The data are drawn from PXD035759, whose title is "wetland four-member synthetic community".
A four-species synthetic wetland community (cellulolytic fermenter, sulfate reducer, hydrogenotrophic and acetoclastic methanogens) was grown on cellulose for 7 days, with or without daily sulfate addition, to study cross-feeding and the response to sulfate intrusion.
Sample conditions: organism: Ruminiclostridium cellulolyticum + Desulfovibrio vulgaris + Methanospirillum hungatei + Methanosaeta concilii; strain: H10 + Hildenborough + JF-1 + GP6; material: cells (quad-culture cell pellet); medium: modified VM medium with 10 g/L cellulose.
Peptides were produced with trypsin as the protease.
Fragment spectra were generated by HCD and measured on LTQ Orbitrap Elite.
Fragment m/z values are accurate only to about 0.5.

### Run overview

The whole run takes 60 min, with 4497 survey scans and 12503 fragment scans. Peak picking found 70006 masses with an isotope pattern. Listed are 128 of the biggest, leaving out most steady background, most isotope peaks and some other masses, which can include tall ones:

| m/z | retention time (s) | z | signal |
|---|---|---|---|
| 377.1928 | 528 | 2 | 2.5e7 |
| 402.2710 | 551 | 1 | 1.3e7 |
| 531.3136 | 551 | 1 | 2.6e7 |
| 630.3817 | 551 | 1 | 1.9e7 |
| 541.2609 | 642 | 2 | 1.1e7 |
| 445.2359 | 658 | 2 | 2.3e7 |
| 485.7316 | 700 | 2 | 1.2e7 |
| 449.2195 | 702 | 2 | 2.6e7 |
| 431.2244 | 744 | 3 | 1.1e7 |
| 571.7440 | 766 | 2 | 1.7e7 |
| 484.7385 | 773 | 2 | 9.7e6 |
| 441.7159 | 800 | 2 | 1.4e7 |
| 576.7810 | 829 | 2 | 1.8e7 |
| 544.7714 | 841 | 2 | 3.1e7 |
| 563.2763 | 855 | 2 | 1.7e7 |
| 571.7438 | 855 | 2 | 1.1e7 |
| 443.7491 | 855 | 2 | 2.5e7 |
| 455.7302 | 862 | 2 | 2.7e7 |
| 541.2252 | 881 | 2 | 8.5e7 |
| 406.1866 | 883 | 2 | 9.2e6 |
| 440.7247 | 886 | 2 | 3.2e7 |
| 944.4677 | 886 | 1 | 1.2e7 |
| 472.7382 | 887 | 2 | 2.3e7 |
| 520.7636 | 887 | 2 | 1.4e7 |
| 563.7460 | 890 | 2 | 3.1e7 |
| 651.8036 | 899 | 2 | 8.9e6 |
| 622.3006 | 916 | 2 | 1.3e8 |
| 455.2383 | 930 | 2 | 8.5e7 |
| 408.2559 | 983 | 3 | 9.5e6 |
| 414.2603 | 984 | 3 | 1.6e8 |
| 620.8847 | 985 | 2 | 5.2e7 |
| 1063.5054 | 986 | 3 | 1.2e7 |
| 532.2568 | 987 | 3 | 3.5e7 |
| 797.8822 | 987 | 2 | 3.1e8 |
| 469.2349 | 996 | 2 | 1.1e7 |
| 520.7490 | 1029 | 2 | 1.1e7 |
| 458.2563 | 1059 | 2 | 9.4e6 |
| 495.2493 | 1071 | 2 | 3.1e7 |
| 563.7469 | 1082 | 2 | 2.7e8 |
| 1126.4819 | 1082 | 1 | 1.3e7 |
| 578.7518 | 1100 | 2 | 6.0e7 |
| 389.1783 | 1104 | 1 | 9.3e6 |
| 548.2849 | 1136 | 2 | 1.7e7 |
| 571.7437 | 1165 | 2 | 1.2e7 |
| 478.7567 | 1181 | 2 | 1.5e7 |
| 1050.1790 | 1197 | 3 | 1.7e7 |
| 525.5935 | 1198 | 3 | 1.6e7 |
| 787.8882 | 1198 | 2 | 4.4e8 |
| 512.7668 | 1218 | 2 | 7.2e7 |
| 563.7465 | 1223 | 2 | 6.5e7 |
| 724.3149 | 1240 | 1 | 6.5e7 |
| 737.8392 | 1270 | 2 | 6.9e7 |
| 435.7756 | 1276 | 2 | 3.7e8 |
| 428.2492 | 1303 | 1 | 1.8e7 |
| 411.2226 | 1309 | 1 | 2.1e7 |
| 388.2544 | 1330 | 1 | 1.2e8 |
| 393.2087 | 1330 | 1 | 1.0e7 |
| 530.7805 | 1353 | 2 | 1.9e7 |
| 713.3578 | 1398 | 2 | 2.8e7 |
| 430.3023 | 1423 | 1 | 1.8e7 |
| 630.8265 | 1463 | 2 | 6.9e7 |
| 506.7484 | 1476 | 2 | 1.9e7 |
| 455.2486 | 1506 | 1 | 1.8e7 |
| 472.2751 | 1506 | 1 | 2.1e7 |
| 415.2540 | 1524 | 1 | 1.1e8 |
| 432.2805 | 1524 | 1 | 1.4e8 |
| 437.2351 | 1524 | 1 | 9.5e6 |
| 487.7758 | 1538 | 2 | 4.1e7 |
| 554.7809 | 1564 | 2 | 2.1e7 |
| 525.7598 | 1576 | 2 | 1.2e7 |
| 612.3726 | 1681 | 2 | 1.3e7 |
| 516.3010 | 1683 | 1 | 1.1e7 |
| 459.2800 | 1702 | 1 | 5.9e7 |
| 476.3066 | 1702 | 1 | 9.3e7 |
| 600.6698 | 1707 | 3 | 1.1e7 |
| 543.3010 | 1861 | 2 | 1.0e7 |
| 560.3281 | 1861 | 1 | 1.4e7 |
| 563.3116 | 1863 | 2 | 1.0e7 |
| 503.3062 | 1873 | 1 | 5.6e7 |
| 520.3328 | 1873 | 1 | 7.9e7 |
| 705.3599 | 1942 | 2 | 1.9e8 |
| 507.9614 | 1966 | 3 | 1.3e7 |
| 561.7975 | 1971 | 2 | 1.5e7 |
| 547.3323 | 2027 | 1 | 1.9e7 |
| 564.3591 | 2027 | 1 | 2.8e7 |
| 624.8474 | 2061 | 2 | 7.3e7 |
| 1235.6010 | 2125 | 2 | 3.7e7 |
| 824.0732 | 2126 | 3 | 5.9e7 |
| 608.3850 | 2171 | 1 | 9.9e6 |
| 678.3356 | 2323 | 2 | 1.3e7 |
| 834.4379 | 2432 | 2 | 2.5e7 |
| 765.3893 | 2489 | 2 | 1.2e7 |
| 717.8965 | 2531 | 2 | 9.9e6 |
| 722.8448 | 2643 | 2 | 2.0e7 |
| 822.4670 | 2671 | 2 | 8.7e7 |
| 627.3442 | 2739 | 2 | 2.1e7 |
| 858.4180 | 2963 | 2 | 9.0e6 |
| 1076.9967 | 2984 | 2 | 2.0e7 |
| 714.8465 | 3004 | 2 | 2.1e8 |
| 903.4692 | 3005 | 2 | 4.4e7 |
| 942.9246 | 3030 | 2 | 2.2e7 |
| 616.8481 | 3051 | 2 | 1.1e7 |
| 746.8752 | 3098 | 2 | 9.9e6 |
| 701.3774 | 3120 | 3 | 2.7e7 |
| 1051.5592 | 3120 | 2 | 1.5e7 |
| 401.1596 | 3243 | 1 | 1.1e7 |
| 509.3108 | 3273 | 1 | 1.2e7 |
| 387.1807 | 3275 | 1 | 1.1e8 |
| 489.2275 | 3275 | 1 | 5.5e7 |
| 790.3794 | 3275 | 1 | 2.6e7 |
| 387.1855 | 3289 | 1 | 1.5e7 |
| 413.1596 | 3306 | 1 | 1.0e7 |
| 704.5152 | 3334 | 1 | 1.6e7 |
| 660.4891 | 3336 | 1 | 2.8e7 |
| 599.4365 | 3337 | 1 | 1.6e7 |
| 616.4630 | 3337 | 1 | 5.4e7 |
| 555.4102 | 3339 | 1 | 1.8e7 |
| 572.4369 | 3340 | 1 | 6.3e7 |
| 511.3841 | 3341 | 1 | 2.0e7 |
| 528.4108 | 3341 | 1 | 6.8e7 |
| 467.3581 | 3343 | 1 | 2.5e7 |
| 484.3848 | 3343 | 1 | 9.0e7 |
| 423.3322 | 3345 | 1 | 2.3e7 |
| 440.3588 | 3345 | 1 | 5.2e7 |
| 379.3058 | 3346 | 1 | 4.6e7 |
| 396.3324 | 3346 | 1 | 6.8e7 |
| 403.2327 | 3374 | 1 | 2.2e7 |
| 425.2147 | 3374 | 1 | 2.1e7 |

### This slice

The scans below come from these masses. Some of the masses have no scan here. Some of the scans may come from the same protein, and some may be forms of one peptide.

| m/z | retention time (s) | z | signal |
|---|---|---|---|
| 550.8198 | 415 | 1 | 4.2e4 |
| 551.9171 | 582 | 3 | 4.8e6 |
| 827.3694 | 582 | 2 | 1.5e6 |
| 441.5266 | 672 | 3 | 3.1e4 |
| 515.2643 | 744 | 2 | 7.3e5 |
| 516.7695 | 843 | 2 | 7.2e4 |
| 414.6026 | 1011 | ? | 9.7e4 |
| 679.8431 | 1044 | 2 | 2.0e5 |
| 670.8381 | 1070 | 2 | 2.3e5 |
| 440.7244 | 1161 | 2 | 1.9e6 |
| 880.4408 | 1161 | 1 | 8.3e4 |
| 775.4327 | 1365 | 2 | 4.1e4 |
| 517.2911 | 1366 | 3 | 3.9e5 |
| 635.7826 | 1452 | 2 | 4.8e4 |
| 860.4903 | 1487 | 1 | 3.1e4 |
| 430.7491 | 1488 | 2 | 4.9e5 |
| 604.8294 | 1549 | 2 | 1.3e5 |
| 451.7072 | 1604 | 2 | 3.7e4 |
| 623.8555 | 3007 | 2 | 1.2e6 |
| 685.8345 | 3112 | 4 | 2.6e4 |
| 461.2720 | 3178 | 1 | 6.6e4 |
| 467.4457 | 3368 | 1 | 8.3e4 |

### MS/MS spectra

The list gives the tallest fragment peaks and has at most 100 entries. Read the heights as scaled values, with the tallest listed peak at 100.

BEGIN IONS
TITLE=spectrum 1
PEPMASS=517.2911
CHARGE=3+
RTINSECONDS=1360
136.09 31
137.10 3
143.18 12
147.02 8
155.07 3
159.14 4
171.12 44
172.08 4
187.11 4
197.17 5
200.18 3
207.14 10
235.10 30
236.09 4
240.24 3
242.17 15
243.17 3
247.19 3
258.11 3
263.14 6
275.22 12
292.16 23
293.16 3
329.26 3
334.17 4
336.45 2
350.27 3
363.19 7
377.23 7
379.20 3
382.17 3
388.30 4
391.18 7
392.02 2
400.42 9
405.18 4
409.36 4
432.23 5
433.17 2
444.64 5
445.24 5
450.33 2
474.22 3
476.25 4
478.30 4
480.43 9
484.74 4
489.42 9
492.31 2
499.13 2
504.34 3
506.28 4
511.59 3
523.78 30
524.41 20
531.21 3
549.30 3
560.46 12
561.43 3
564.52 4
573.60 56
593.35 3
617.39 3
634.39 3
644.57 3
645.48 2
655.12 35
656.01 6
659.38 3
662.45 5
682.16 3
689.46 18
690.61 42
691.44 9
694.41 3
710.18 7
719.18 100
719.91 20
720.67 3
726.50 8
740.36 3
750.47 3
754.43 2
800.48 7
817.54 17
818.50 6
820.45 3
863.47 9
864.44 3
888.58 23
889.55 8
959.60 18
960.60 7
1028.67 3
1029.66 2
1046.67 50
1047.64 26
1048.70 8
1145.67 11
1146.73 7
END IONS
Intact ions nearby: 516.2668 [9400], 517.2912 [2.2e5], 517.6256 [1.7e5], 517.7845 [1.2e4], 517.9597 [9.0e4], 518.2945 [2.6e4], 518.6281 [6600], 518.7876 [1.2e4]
Rank 1: LGAYVSAAQEATIKK 99%
Source protein: Large ribosomal subunit protein bL35 (rpmI, B8I168)
Annotated peaks:
y14^2+: 719.18
y11^2+: 573.60
y10: 1046.67
b2: 171.12
y13^2+: 690.61
y12^2+: 655.12
imm(Y): 136.09
y10^2+: 523.78
y10 M+1: 1047.64
y8: 888.58
y6: 689.46
y9: 959.60
y7: 817.54
b3: 242.17
y2: 275.22
a2: 143.18
y5: 560.46
y11: 1145.67
y9^2+: 480.43
y7-H2O^2+: 400.42
y4: 489.42
y8 M+1: 889.55
y9 M+1: 960.60
y11 M+1: 1146.73
y7 M+1: 818.50
b7: 662.45
b4: 405.18
y3: 388.30
y7^2+: 409.36
y5 M+1: 561.43
b5: 504.34

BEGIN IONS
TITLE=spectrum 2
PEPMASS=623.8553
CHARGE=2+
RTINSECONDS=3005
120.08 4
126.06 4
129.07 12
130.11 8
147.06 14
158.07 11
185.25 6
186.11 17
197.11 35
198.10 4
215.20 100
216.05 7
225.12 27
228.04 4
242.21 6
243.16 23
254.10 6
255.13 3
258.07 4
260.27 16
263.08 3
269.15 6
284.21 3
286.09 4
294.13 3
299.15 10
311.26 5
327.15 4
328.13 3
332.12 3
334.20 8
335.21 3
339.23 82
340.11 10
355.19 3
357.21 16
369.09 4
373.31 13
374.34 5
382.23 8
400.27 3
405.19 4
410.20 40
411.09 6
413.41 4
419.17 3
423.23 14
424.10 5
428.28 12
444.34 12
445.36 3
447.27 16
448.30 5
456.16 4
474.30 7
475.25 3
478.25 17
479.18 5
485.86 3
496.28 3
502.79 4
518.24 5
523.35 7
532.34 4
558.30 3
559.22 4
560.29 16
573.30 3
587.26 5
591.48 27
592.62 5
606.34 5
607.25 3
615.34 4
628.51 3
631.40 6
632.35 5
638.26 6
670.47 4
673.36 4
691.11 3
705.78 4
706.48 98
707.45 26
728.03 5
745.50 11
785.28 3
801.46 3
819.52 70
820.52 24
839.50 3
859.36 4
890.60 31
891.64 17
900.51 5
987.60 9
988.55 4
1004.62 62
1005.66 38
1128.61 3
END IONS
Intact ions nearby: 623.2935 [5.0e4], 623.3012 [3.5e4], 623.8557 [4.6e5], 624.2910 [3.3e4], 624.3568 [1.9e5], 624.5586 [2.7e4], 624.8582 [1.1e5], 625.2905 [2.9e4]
Rank 1: EINAIDFALLK 50% / ELNAIDFALLK 50%
Mass alone cannot separate the I and L versions.
Source protein: Glucanase (Ccel_1249, B8I0N0)
Annotated peaks, assuming the first:
a2: 215.20
y6: 706.48
b3-H2O: 339.23
y7: 819.52
y9: 1004.62
b4-H2O or y7^2+: 410.20
y9 M+1: 1005.66
y8: 890.60
y5: 591.48
b2-H2O: 225.12
y6 M+1: 707.45
y7 M+1: 820.52
b2: 243.16
y8 M+1: 891.64
y2: 260.27
b3: 357.21
y1: 147.06
y3: 373.31
y4: 444.34
y1-H2O: 129.07
b4: 428.28
b9 or y9-NH3: 987.60
b5-H2O: 523.35
y2-H2O: 242.21
b6-H2O: 638.26
y5 M+1: 592.62
imm(F): 120.08
a4: 400.27
y7-H2O: 801.46
y4 M+1: 445.36

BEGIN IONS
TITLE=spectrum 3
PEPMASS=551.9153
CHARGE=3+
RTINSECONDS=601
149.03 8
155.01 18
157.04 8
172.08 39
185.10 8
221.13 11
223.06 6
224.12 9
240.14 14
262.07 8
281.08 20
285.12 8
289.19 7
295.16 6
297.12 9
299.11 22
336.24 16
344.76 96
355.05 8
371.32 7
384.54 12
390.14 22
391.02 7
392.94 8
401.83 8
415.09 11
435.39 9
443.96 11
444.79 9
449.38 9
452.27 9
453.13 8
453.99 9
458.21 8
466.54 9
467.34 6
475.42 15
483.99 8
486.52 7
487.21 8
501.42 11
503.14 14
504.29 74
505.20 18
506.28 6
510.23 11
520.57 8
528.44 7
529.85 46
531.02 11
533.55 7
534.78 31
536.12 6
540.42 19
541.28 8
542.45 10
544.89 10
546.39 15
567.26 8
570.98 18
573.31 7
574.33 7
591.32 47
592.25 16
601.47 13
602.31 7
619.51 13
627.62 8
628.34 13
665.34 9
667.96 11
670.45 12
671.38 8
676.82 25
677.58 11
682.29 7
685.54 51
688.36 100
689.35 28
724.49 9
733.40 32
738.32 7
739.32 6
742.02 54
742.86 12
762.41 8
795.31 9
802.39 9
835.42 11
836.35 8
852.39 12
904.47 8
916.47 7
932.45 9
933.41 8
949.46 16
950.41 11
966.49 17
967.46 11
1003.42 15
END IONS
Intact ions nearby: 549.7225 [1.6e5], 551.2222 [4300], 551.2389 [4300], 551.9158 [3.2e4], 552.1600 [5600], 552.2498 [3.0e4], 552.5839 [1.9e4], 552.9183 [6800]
Rank 1: GNLDNHSNNPSNTNR 99%
Source protein: Peptidase C45 acyl-coenzyme A:6-aminopenicillanic acid acyl-transferase (Ccel_3232, B8I0W6)
Annotated peaks:
y6: 688.36
y6^2+: 344.76
y4: 504.29
y13^2+: 742.02
y12^2+: 685.54
y5: 591.32
b2: 172.08
y6 M+1: 689.35
y3: 390.14
y4 M+1: 505.20
y10^2+: 570.98
b9: 966.49
y5 M+1: 592.25
y9: 1003.42
b8: 852.39
b9 M+1: 967.46
y7: 802.39
b3: 285.12
y7^2+: 401.83
y4-NH3: 487.21
b9^2+: 483.99
y5-H2O: 573.31
b7: 738.32
y3 M+1: 391.02
y2: 289.19
y8: 916.47

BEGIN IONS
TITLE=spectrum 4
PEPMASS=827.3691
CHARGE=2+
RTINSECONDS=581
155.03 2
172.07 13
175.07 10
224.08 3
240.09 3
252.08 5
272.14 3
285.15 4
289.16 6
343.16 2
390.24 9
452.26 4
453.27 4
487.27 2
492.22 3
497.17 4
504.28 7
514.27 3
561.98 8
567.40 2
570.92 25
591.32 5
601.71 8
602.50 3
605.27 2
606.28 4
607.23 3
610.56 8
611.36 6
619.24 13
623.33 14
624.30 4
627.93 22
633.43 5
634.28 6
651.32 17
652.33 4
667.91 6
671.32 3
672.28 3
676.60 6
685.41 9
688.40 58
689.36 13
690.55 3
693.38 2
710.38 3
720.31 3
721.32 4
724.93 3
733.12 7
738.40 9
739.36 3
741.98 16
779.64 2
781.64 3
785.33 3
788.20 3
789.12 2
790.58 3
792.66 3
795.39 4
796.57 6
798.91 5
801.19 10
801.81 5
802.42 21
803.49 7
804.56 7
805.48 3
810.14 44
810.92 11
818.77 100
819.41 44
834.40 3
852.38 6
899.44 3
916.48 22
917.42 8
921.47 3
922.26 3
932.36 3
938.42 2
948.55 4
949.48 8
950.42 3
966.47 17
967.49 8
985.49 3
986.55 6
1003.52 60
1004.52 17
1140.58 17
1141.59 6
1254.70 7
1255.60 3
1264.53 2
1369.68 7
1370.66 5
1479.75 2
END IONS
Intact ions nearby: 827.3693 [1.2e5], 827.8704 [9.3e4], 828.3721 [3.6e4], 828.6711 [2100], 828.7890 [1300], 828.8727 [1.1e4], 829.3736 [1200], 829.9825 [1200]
The same neutral mass as scan 3, in a different charge state and at about the same time. Recurring here: scan 3's y5, y6, y7, y8, y9, y10^2+, y12^2+ and y13^2+.
Rank 1: GNLDNHSNNPSNTNR 99%
Source protein: Peptidase C45 acyl-coenzyme A:6-aminopenicillanic acid acyl-transferase (Ccel_3232, B8I0W6)
Annotated peaks:
precursor-H2O^2+: 818.77
y9: 1003.52
y6: 688.40
y10^2+: 570.92
y8: 916.48
y11^2+: 627.93
y7: 802.42
b6: 651.32
y9 M+1: 1004.52
y10: 1140.58
b9: 966.47
y13^2+: 741.98
a6: 623.33
y6 M+1: 689.36
b2: 172.07
y1: 175.07
b7: 738.40
y3: 390.24
y12^2+: 685.41
y8 M+1: 917.42
b9-NH3: 949.48
b9 M+1: 967.49
y4: 504.28
y11: 1254.70
y7 M+1: 803.49
y12: 1369.68
y2: 289.16
y9-NH3: 986.55
y10 M+1: 1141.59
b6-NH3: 634.28
b8: 852.38
y5: 591.32
y14^2+: 798.91
y12 M+1: 1370.66
b6 M+1: 652.33
b3: 285.15
b7-NH3: 721.32
b5-NH3: 497.17
y6-NH3: 671.32
y11 M+1: 1255.60
y9-H2O: 985.49
y8-NH3: 899.44
b7 M+1: 739.36
b9-NH3 M+1: 950.42
b8-H2O: 834.40
b5: 514.27
a7: 710.38
y2-NH3: 272.14
b7-H2O: 720.31
y4-NH3: 487.27
b14: 1479.75
a9: 938.42
b2-NH3: 155.03
b12: 1264.53

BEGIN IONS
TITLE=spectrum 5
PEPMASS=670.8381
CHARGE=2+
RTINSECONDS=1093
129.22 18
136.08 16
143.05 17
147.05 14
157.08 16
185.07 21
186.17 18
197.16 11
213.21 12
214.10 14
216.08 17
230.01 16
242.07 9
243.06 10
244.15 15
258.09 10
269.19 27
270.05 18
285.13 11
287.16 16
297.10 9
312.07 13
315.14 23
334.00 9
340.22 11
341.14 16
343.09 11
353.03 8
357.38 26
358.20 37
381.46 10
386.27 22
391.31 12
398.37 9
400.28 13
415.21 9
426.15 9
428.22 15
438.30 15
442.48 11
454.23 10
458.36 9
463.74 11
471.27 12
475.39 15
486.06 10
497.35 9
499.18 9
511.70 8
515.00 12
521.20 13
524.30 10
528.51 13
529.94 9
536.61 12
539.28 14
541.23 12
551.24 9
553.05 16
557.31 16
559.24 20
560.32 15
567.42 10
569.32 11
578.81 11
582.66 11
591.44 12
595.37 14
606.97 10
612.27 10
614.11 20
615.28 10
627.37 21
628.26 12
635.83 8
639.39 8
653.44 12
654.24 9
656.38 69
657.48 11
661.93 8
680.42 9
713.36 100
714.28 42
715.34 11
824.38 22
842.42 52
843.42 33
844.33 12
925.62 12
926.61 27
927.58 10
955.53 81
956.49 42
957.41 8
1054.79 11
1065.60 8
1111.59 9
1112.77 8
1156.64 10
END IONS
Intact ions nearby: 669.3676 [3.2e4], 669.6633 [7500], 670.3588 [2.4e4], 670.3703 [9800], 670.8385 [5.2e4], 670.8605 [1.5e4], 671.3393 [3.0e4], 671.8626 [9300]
Rank 1: AASGVLEGPPADEK 99%
Source protein: Glucanase (Ccel_1249, B8I0N0)
Annotated peaks:
y7: 713.36
y9: 955.53
y6: 656.38
y8: 842.42
y9 M+1: 956.49
y7 M+1: 714.28
a5: 358.20
y8 M+1: 843.42
b4-H2O: 269.19
y7^2+: 357.38
y8-H2O: 824.38
b5: 386.27
y5: 559.24
b2: 143.05
b4: 287.16
y1: 147.05
a6: 471.27
y3: 391.31
y6 M+1: 657.48
y11: 1111.59
y11 M+1: 1112.77
precursor-H2O^2+: 661.93
b12: 1065.60

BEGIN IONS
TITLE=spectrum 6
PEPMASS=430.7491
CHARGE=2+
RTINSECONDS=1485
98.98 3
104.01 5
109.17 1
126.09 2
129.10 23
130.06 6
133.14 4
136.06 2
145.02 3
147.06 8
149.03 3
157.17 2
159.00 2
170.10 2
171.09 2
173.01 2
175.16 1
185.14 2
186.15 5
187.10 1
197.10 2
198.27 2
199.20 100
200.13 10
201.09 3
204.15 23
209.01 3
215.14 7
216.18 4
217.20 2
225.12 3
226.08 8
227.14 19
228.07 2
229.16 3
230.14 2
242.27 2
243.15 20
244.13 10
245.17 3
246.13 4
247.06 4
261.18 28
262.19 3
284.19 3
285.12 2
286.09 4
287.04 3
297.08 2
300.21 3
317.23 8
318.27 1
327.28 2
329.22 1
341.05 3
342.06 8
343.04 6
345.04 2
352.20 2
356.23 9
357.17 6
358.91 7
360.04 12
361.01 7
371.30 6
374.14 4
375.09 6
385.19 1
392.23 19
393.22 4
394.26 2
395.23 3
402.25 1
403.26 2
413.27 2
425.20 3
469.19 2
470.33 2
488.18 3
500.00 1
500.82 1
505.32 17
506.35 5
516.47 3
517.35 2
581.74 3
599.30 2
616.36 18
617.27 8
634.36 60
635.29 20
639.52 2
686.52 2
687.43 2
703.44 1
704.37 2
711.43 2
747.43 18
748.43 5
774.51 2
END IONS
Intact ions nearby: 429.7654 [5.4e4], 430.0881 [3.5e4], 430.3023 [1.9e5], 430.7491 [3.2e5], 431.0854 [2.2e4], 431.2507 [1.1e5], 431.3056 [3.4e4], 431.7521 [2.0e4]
Rank 1: LIELMNK 98%
Source protein: Dihydropteroate synthase DHPS (Ccel_2473, B8I636)
Annotated peaks:
a2: 199.20
y5: 634.36
y2: 261.18
y1-H2O: 129.10
y5 M+1: 635.29
y2-H2O: 243.15
y3: 392.23
b2: 227.14
y5-H2O: 616.36
y6: 747.43
y4: 505.32
b3: 356.23
y1: 147.06
imm(M): 104.01
y6 M+1: 748.43
y4 M+1: 506.35
y3 M+1: 393.22

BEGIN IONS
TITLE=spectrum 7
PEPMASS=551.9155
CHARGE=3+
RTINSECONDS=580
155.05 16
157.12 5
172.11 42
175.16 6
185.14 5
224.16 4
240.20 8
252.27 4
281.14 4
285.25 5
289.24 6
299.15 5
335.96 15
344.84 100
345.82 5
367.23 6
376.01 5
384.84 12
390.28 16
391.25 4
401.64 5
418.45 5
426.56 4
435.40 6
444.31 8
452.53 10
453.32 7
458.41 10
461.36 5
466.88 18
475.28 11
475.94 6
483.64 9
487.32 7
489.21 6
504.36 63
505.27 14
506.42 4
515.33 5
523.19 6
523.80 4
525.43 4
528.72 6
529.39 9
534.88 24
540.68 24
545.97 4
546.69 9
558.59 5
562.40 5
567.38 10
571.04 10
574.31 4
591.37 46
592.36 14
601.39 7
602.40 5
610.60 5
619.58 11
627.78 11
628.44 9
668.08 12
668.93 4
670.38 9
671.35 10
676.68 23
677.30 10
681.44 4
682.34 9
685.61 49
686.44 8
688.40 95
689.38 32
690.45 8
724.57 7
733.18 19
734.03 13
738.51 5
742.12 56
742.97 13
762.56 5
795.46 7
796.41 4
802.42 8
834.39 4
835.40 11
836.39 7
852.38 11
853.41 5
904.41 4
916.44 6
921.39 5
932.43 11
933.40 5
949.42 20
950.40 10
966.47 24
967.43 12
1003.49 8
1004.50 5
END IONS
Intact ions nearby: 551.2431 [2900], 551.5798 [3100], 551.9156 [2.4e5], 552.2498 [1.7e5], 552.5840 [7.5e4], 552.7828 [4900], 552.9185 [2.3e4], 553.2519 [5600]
Same precursor as scan 3 and at about the same time. Recurring here: that scan's y6, y6^2+, y7, y8, y9, y10^2+, y12^2+ and y13^2+.
Rank 1: GNLDNHSNNPSNTNR 99%
Source protein: Peptidase C45 acyl-coenzyme A:6-aminopenicillanic acid acyl-transferase (Ccel_3232, B8I0W6)
Annotated peaks:
y6^2+: 344.84
y6: 688.40
y4: 504.36
y13^2+: 742.12
y12^2+: 685.61
y5: 591.37
b2: 172.11
y6 M+1: 689.38
b9: 966.47
y3: 390.28
y4 M+1: 505.27
y5 M+1: 592.36
b9 M+1: 967.43
b8: 852.38
y11^2+: 627.78
b8-NH3: 835.40
y6-NH3: 671.35
y10^2+: 571.04
y6-H2O: 670.38
b9^2+: 483.64
y9: 1003.49
y7: 802.42
y4-NH3: 487.32
b8-NH3 M+1: 836.39
y8: 916.44
y2: 289.24
y1: 175.16
b8 M+1: 853.41
b3: 285.25
b7: 738.51
y9 M+1: 1004.50
y5-NH3: 574.31
y3 M+1: 391.25
b8-H2O: 834.39

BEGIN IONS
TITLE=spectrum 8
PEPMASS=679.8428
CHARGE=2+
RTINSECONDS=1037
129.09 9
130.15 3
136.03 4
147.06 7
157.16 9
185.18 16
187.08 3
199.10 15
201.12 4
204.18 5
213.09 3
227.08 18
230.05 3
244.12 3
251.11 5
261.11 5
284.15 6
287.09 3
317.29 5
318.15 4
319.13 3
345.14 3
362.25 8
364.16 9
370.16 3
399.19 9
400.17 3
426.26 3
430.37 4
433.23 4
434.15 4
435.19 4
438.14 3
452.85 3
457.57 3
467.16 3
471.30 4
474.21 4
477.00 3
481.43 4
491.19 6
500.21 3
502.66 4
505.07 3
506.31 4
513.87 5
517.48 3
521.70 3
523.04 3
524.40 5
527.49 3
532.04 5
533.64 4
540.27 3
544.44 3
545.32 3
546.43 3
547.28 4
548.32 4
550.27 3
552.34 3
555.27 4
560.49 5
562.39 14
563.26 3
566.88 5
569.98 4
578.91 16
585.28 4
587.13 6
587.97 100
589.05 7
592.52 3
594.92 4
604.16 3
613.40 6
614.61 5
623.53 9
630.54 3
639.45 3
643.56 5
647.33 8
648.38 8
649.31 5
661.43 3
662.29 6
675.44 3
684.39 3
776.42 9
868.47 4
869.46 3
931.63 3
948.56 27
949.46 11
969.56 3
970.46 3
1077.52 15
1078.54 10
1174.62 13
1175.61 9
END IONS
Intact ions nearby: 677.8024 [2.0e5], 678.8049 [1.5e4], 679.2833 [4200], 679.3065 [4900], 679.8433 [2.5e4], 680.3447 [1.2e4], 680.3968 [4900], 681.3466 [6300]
Rank 1: IAPEGDTLAETNK 99%
Source protein: Xylose isomerase (xylA, B8I1T2)
Annotated peaks:
y11^2+: 587.97
y9: 948.56
y11-H2O^2+: 578.91
b2: 185.18
y10: 1077.52
y5: 562.39
y11: 1174.62
y9 M+1: 949.46
y10 M+1: 1078.54
y1-H2O: 129.09
y12^2+: 623.53
a2: 157.16
y11 M+1: 1175.61
y7: 776.42
y3: 362.25
y1: 147.06
y4: 491.19
y2: 261.11
b9: 868.47
y5 M+1: 563.26
y6: 675.44
a10: 969.56
y5-NH3: 545.32
b7: 684.39

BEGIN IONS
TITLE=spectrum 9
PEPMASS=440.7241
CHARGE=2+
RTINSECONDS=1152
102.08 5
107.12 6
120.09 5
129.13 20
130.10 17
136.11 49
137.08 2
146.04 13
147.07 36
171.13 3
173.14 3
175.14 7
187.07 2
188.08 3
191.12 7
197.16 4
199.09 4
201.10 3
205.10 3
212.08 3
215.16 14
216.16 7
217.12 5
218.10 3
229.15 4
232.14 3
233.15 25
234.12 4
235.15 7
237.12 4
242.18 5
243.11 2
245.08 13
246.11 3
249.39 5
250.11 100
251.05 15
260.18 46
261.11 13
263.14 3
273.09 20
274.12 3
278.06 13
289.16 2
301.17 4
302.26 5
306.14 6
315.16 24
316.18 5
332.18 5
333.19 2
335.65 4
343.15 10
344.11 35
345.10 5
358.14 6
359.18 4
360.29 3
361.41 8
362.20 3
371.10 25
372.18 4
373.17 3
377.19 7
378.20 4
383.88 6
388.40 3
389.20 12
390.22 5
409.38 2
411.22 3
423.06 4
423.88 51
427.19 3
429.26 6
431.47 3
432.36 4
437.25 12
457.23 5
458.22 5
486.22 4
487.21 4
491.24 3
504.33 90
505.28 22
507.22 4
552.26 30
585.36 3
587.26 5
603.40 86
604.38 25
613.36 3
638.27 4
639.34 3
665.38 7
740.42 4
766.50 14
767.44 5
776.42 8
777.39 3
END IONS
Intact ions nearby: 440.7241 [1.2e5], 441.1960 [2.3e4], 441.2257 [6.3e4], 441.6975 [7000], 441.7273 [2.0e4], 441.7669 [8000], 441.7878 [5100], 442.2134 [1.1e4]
Rank 1: NYVDEIK 99%
Source protein: Peptidase C45 acyl-coenzyme A:6-aminopenicillanic acid acyl-transferase (Ccel_3232, B8I0W6)
Annotated peaks:
a2: 250.11
y4: 504.33
y5: 603.40
imm(Y): 136.11
y2: 260.18
y1: 147.07
y5 M+1: 604.38
y4 M+1: 505.28
y1-H2O: 129.13
y6: 766.50
b2: 278.06
y3: 389.20
b3: 377.19
y2-H2O: 242.18
y6 M+1: 767.44
y3 M+1: 390.22
y4-NH3: 487.21
y4-H2O: 486.22

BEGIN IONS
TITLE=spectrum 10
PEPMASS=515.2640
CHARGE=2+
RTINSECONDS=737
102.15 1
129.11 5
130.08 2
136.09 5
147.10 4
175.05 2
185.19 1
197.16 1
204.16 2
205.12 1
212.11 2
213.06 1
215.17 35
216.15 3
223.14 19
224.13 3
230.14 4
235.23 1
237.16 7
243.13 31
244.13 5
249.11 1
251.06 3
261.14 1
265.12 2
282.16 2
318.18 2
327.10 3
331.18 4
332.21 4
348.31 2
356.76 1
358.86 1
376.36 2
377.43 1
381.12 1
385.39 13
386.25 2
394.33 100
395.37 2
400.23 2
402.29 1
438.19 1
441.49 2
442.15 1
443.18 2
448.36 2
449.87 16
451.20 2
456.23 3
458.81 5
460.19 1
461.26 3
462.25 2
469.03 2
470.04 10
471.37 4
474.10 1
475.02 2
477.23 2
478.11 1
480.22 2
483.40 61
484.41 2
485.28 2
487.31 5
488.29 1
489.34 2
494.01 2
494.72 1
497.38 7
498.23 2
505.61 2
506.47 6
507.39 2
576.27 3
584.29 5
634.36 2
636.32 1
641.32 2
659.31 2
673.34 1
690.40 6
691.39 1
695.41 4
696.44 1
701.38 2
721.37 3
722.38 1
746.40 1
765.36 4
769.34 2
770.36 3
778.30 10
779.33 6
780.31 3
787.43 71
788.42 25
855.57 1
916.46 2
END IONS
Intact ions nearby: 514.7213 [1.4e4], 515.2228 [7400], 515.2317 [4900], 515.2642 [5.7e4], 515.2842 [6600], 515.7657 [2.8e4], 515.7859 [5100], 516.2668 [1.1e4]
Rank 1: no reliable match

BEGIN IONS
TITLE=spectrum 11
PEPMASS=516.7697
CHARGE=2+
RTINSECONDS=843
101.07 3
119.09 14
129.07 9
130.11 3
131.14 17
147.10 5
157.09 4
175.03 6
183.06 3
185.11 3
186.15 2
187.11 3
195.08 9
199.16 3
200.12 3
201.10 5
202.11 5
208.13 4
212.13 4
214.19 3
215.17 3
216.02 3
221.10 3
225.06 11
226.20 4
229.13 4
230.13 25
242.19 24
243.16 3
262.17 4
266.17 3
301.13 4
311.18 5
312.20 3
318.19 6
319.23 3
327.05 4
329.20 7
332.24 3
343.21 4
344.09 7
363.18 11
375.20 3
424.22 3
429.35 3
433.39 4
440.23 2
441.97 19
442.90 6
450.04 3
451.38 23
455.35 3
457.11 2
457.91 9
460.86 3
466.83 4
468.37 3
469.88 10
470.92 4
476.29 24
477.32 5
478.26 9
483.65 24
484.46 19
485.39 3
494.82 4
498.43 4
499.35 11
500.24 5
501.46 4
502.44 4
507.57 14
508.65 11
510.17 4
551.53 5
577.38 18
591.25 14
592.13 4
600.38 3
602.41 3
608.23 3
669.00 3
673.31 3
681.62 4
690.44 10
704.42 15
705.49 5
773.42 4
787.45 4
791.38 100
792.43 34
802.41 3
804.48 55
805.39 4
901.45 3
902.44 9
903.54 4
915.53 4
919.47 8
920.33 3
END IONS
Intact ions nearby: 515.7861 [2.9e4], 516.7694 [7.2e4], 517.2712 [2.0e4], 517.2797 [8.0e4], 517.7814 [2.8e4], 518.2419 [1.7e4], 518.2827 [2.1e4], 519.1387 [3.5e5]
Rank 1: IQSLDTAER 98%
Source protein: Uncharacterized protein (Ccel_1020, B8I9C2)
Annotated peaks:
y7: 791.38
y7 M+1: 792.43
b2: 242.19
y4: 476.29
y8-H2O^2+: 451.38
y6: 704.42
y5: 591.25
b2-NH3: 225.06
y8-NH3: 902.44
y8: 919.47
b3: 329.20
b3-H2O: 311.18
y4 M+1: 477.32
y6 M+1: 705.49
y8-NH3 M+1: 903.54
y7-H2O: 773.42
y1-H2O: 157.09
y5 M+1: 592.13
a3: 301.13
b4-H2O: 424.22
y3: 375.20
y8 M+1: 920.33
y8-H2O: 901.45
a2: 214.19

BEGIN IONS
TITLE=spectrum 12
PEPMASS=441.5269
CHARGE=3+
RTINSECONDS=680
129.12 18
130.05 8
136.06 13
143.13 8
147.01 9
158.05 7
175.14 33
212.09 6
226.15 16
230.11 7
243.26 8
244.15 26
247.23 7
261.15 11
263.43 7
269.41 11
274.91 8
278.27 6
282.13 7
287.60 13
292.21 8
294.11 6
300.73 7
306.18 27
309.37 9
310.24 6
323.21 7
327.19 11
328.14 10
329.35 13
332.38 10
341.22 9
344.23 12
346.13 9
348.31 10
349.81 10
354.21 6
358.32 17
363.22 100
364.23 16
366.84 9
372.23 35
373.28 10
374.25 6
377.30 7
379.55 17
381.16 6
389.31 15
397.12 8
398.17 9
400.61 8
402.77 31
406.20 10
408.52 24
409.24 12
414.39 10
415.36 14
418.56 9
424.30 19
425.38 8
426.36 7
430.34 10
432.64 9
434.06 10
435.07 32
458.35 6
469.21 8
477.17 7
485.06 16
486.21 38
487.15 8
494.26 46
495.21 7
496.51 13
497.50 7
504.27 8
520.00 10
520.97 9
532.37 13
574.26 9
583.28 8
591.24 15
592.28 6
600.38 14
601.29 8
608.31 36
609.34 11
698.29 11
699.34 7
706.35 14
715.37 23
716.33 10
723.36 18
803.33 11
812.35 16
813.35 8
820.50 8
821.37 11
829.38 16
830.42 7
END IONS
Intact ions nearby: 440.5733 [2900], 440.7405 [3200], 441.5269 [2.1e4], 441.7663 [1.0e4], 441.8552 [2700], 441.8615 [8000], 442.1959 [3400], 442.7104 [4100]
Rank 1: RSQNNDNMGMR 99%
Source protein: Peptidase C45 acyl-coenzyme A:6-aminopenicillanic acid acyl-transferase (Ccel_3232, B8I0W6)
Annotated peaks:
y3: 363.22
y4: 494.26
b4: 486.21
y5: 608.31
b3: 372.23
y1: 175.14
y2: 306.18
b2: 244.15
b6: 715.37
y6: 723.36
a1: 129.12
b6^2+: 358.32
b2-H2O: 226.15
y3 M+1: 364.23
b7: 829.38
b5: 600.38
b7^2+: 415.36
a3: 344.23
y5 M+1: 609.34
b3 M+1: 373.28
b6 M+1: 716.33
b4-NH3: 469.21
b4 M+1: 487.15
b7 M+1: 830.42
b5^2+: 300.73
y4 M+1: 495.21
b3-H2O: 354.21

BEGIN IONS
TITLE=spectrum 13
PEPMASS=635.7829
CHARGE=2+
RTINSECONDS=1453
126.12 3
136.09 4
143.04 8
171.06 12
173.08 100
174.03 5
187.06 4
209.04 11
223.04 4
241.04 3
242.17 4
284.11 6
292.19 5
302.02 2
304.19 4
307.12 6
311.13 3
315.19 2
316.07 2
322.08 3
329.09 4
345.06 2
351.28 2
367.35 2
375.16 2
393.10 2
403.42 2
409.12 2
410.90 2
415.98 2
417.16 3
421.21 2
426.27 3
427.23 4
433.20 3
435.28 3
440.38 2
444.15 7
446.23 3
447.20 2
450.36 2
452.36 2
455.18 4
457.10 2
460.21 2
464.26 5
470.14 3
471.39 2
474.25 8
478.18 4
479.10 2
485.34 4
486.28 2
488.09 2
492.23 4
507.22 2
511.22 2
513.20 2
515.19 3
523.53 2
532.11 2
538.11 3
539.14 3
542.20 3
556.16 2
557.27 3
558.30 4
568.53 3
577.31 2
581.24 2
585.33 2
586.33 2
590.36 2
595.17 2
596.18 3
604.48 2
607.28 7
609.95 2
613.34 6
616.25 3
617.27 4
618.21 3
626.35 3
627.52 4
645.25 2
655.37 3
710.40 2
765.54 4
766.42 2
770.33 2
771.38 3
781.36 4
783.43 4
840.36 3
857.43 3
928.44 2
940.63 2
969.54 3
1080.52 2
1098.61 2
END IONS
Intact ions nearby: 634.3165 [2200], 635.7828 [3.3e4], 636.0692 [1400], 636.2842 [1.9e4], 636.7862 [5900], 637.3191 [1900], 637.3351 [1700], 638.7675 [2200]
Rank 1: AVASYYQGEEPG 99%
Source protein: Peptidase C45 acyl-coenzyme A:6-aminopenicillanic acid acyl-transferase (Ccel_3232, B8I0W6)
Annotated peaks:
y2: 173.08
b2: 171.06
a2: 143.04
b5-H2O: 474.25
y3-H2O: 284.11
a5: 464.26
imm(Y): 136.09
b5: 492.23
b3: 242.17
b4: 329.09
b7: 783.43
y6: 616.25
b4-H2O: 311.13
y5-H2O: 470.14
b8: 840.36
b6: 655.37
b10-H2O: 1080.52
y5: 488.09

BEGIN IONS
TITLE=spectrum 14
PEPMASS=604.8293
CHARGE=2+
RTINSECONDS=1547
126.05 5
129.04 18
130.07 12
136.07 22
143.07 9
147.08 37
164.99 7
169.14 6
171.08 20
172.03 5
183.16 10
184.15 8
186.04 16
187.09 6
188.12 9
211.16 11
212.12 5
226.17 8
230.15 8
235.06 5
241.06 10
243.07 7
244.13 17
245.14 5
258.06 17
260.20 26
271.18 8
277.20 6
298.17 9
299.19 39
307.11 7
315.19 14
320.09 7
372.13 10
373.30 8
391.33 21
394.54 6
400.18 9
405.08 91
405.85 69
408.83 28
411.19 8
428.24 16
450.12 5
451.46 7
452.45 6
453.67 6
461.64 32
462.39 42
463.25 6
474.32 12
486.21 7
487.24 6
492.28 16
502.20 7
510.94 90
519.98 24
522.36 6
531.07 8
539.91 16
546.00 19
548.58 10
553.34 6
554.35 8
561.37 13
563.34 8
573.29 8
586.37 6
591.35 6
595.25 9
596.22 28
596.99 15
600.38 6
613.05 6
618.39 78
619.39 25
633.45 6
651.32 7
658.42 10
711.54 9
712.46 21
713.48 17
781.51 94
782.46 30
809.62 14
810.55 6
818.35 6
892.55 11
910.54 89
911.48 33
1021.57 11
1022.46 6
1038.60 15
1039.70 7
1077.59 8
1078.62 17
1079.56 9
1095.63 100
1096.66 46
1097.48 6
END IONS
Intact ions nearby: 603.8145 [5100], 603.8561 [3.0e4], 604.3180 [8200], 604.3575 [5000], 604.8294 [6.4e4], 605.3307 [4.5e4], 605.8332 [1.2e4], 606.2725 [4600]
Rank 1: IGQEYGSTILK 99%
Source protein: Peptidase C45 acyl-coenzyme A:6-aminopenicillanic acid acyl-transferase (Ccel_3232, B8I0W6)
Annotated peaks:
y10: 1095.63
y7: 781.51
y9-H2O^2+: 510.94
y8: 910.54
y6: 618.39
y10 M+1: 1096.66
b3: 299.19
y1: 147.08
y8 M+1: 911.48
y7 M+1: 782.46
y2: 260.20
y6 M+1: 619.39
y9^2+: 519.98
imm(Y): 136.07
y7^2+: 391.33
b2: 171.08
y1-H2O: 129.04
b4: 428.24
y9: 1038.60
y5: 561.37
y4: 474.32
y9-NH3: 1021.57
y10^2+: 548.58
a2: 143.07
a4: 400.18
b4-NH3: 411.19
y3: 373.30
a5: 563.34
b5-H2O: 573.29
a3: 271.18
y10-H2O: 1077.59
y9 M+1: 1039.70
b5: 591.35
y9-NH3 M+1: 1022.46
b8-H2O: 818.35
y6-H2O: 600.38

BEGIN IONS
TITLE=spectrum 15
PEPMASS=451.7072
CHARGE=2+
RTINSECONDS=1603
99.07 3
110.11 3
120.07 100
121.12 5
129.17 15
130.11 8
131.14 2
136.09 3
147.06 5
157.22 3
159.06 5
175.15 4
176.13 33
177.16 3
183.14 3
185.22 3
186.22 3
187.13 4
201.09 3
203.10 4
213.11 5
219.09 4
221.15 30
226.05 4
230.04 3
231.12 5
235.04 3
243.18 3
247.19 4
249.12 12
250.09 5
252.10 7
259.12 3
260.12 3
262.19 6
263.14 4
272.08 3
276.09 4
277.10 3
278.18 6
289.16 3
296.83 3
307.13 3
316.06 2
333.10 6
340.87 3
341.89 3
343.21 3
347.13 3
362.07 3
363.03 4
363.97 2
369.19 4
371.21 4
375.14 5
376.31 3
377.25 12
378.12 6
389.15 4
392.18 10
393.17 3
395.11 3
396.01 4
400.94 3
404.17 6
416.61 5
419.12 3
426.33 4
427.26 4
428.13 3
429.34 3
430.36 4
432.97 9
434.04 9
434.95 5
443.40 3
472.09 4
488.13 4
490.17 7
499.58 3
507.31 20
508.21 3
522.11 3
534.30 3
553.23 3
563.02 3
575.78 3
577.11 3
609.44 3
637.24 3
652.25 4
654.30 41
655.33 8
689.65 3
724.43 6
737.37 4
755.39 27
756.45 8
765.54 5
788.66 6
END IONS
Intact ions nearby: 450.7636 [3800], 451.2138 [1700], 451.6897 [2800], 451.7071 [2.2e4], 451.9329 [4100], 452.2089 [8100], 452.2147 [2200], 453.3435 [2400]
Rank 1: FTFDNMK 99%
Source protein: Peptidase C45 acyl-coenzyme A:6-aminopenicillanic acid acyl-transferase (Ccel_3232, B8I0W6)
Annotated peaks:
y5: 654.30
a2: 221.15
y6: 755.39
y4: 507.31
y1-H2O: 129.17
b2: 249.12
y3: 392.18
y6 M+1: 756.45
y5 M+1: 655.33
y2: 278.18
b2-H2O: 231.12
y1: 147.06
y6-H2O: 737.37
y3 M+1: 393.17
y4 M+1: 508.21
y2-H2O: 260.12
y5-NH3: 637.24

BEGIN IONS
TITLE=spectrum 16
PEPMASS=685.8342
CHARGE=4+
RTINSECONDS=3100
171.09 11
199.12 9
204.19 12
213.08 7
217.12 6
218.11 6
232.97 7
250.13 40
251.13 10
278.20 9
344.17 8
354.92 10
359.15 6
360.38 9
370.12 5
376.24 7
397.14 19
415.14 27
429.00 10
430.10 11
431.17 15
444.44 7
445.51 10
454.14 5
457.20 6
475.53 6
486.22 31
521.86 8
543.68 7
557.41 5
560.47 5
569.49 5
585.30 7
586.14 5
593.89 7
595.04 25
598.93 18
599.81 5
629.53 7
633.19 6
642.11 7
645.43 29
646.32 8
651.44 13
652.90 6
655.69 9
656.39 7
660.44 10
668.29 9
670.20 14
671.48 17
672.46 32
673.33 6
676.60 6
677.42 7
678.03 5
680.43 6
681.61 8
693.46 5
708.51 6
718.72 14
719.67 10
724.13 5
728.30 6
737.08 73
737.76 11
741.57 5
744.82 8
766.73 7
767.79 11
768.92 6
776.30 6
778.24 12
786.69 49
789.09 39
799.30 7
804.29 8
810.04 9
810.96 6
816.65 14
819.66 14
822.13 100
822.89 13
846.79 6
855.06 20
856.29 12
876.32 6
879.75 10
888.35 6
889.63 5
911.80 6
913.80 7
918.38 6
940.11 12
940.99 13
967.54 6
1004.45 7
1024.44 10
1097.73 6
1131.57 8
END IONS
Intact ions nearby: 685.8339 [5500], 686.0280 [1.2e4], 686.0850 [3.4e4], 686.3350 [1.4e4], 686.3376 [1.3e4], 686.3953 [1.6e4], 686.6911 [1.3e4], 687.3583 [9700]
Rank 1: NYVDEIKGIASNFTGQDQDIRGDGK 99%
Source protein: Peptidase C45 acyl-coenzyme A:6-aminopenicillanic acid acyl-transferase (Ccel_3232, B8I0W6)
Annotated peaks:
y23^3+: 822.13
a2: 250.13
y22^3+ or b21^3+: 789.09
y6 or y12^2+: 645.43
y11^2+: 595.04
y16^2+: 855.06
y15^2+: 819.66
y13^2+: 718.72
y2: 204.19
y18^2+: 940.11
b2: 278.20
y10: 1131.57
precursor-H2O^4+: 681.61
y4: 376.24
y8: 888.35
b12^2+: 652.90

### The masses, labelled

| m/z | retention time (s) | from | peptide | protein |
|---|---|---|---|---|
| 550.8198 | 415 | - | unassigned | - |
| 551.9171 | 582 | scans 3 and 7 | GNLDNHSNNPSNTNR | Peptidase C45 acyl-coenzyme A:6-aminopenicillanic acid acyl-transferase (B8I0W6) |
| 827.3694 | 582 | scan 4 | GNLDNHSNNPSNTNR | Peptidase C45 acyl-coenzyme A:6-aminopenicillanic acid acyl-transferase (B8I0W6) |
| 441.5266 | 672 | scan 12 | RSQNNDNMGMR | Peptidase C45 acyl-coenzyme A:6-aminopenicillanic acid acyl-transferase (B8I0W6) |
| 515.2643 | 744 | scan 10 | unassigned | - |
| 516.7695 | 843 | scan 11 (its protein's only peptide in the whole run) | IQSLDTAER | Uncharacterized protein (B8I9C2) (rests on one peptide) |
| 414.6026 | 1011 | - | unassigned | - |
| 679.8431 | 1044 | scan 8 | IAPEGDTLAETNK | xylA |
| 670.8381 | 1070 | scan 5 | AASGVLEGPPADEK | Glucanase (B8I0N0) |
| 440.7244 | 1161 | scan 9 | NYVDEIK | Peptidase C45 acyl-coenzyme A:6-aminopenicillanic acid acyl-transferase (B8I0W6) |
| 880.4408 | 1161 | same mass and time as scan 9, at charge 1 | NYVDEIK | Peptidase C45 acyl-coenzyme A:6-aminopenicillanic acid acyl-transferase (B8I0W6) |
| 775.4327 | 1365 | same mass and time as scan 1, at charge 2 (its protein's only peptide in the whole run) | LGAYVSAAQEATIKK | rpmI (rests on one peptide) |
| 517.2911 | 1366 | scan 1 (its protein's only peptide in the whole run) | LGAYVSAAQEATIKK | rpmI (rests on one peptide) |
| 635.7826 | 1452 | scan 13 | AVASYYQGEEPG | Peptidase C45 acyl-coenzyme A:6-aminopenicillanic acid acyl-transferase (B8I0W6) |
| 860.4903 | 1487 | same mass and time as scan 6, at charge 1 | LIELMNK | Dihydropteroate synthase DHPS (B8I636) |
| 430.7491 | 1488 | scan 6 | LIELMNK | Dihydropteroate synthase DHPS (B8I636) |
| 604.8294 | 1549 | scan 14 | IGQEYGSTILK | Peptidase C45 acyl-coenzyme A:6-aminopenicillanic acid acyl-transferase (B8I0W6) |
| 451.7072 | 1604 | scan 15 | FTFDNMK | Peptidase C45 acyl-coenzyme A:6-aminopenicillanic acid acyl-transferase (B8I0W6) |
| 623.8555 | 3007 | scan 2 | EINAIDFALLK (I or L uncertain) | Glucanase (B8I0N0) |
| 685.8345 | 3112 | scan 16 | NYVDEIKGIASNFTGQDQDIRGDGK | Peptidase C45 acyl-coenzyme A:6-aminopenicillanic acid acyl-transferase (B8I0W6) |
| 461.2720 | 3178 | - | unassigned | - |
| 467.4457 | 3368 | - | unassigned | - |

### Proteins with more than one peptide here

- Scans 2 and 5: 2 peptides of Glucanase (Ccel_1249, B8I0N0). These scans cover residues 390-403 and 637-647 of its 686 residues.
- Scans 3, 4, 7, 9, 12, 13, 14, 15 and 16: 7 peptides of Peptidase C45 acyl-coenzyme A:6-aminopenicillanic acid acyl-transferase (Ccel_3232, B8I0W6). These scans cover residues 57-67, 107-131, 161-171, 328-342 and 357-375 of its 424 residues.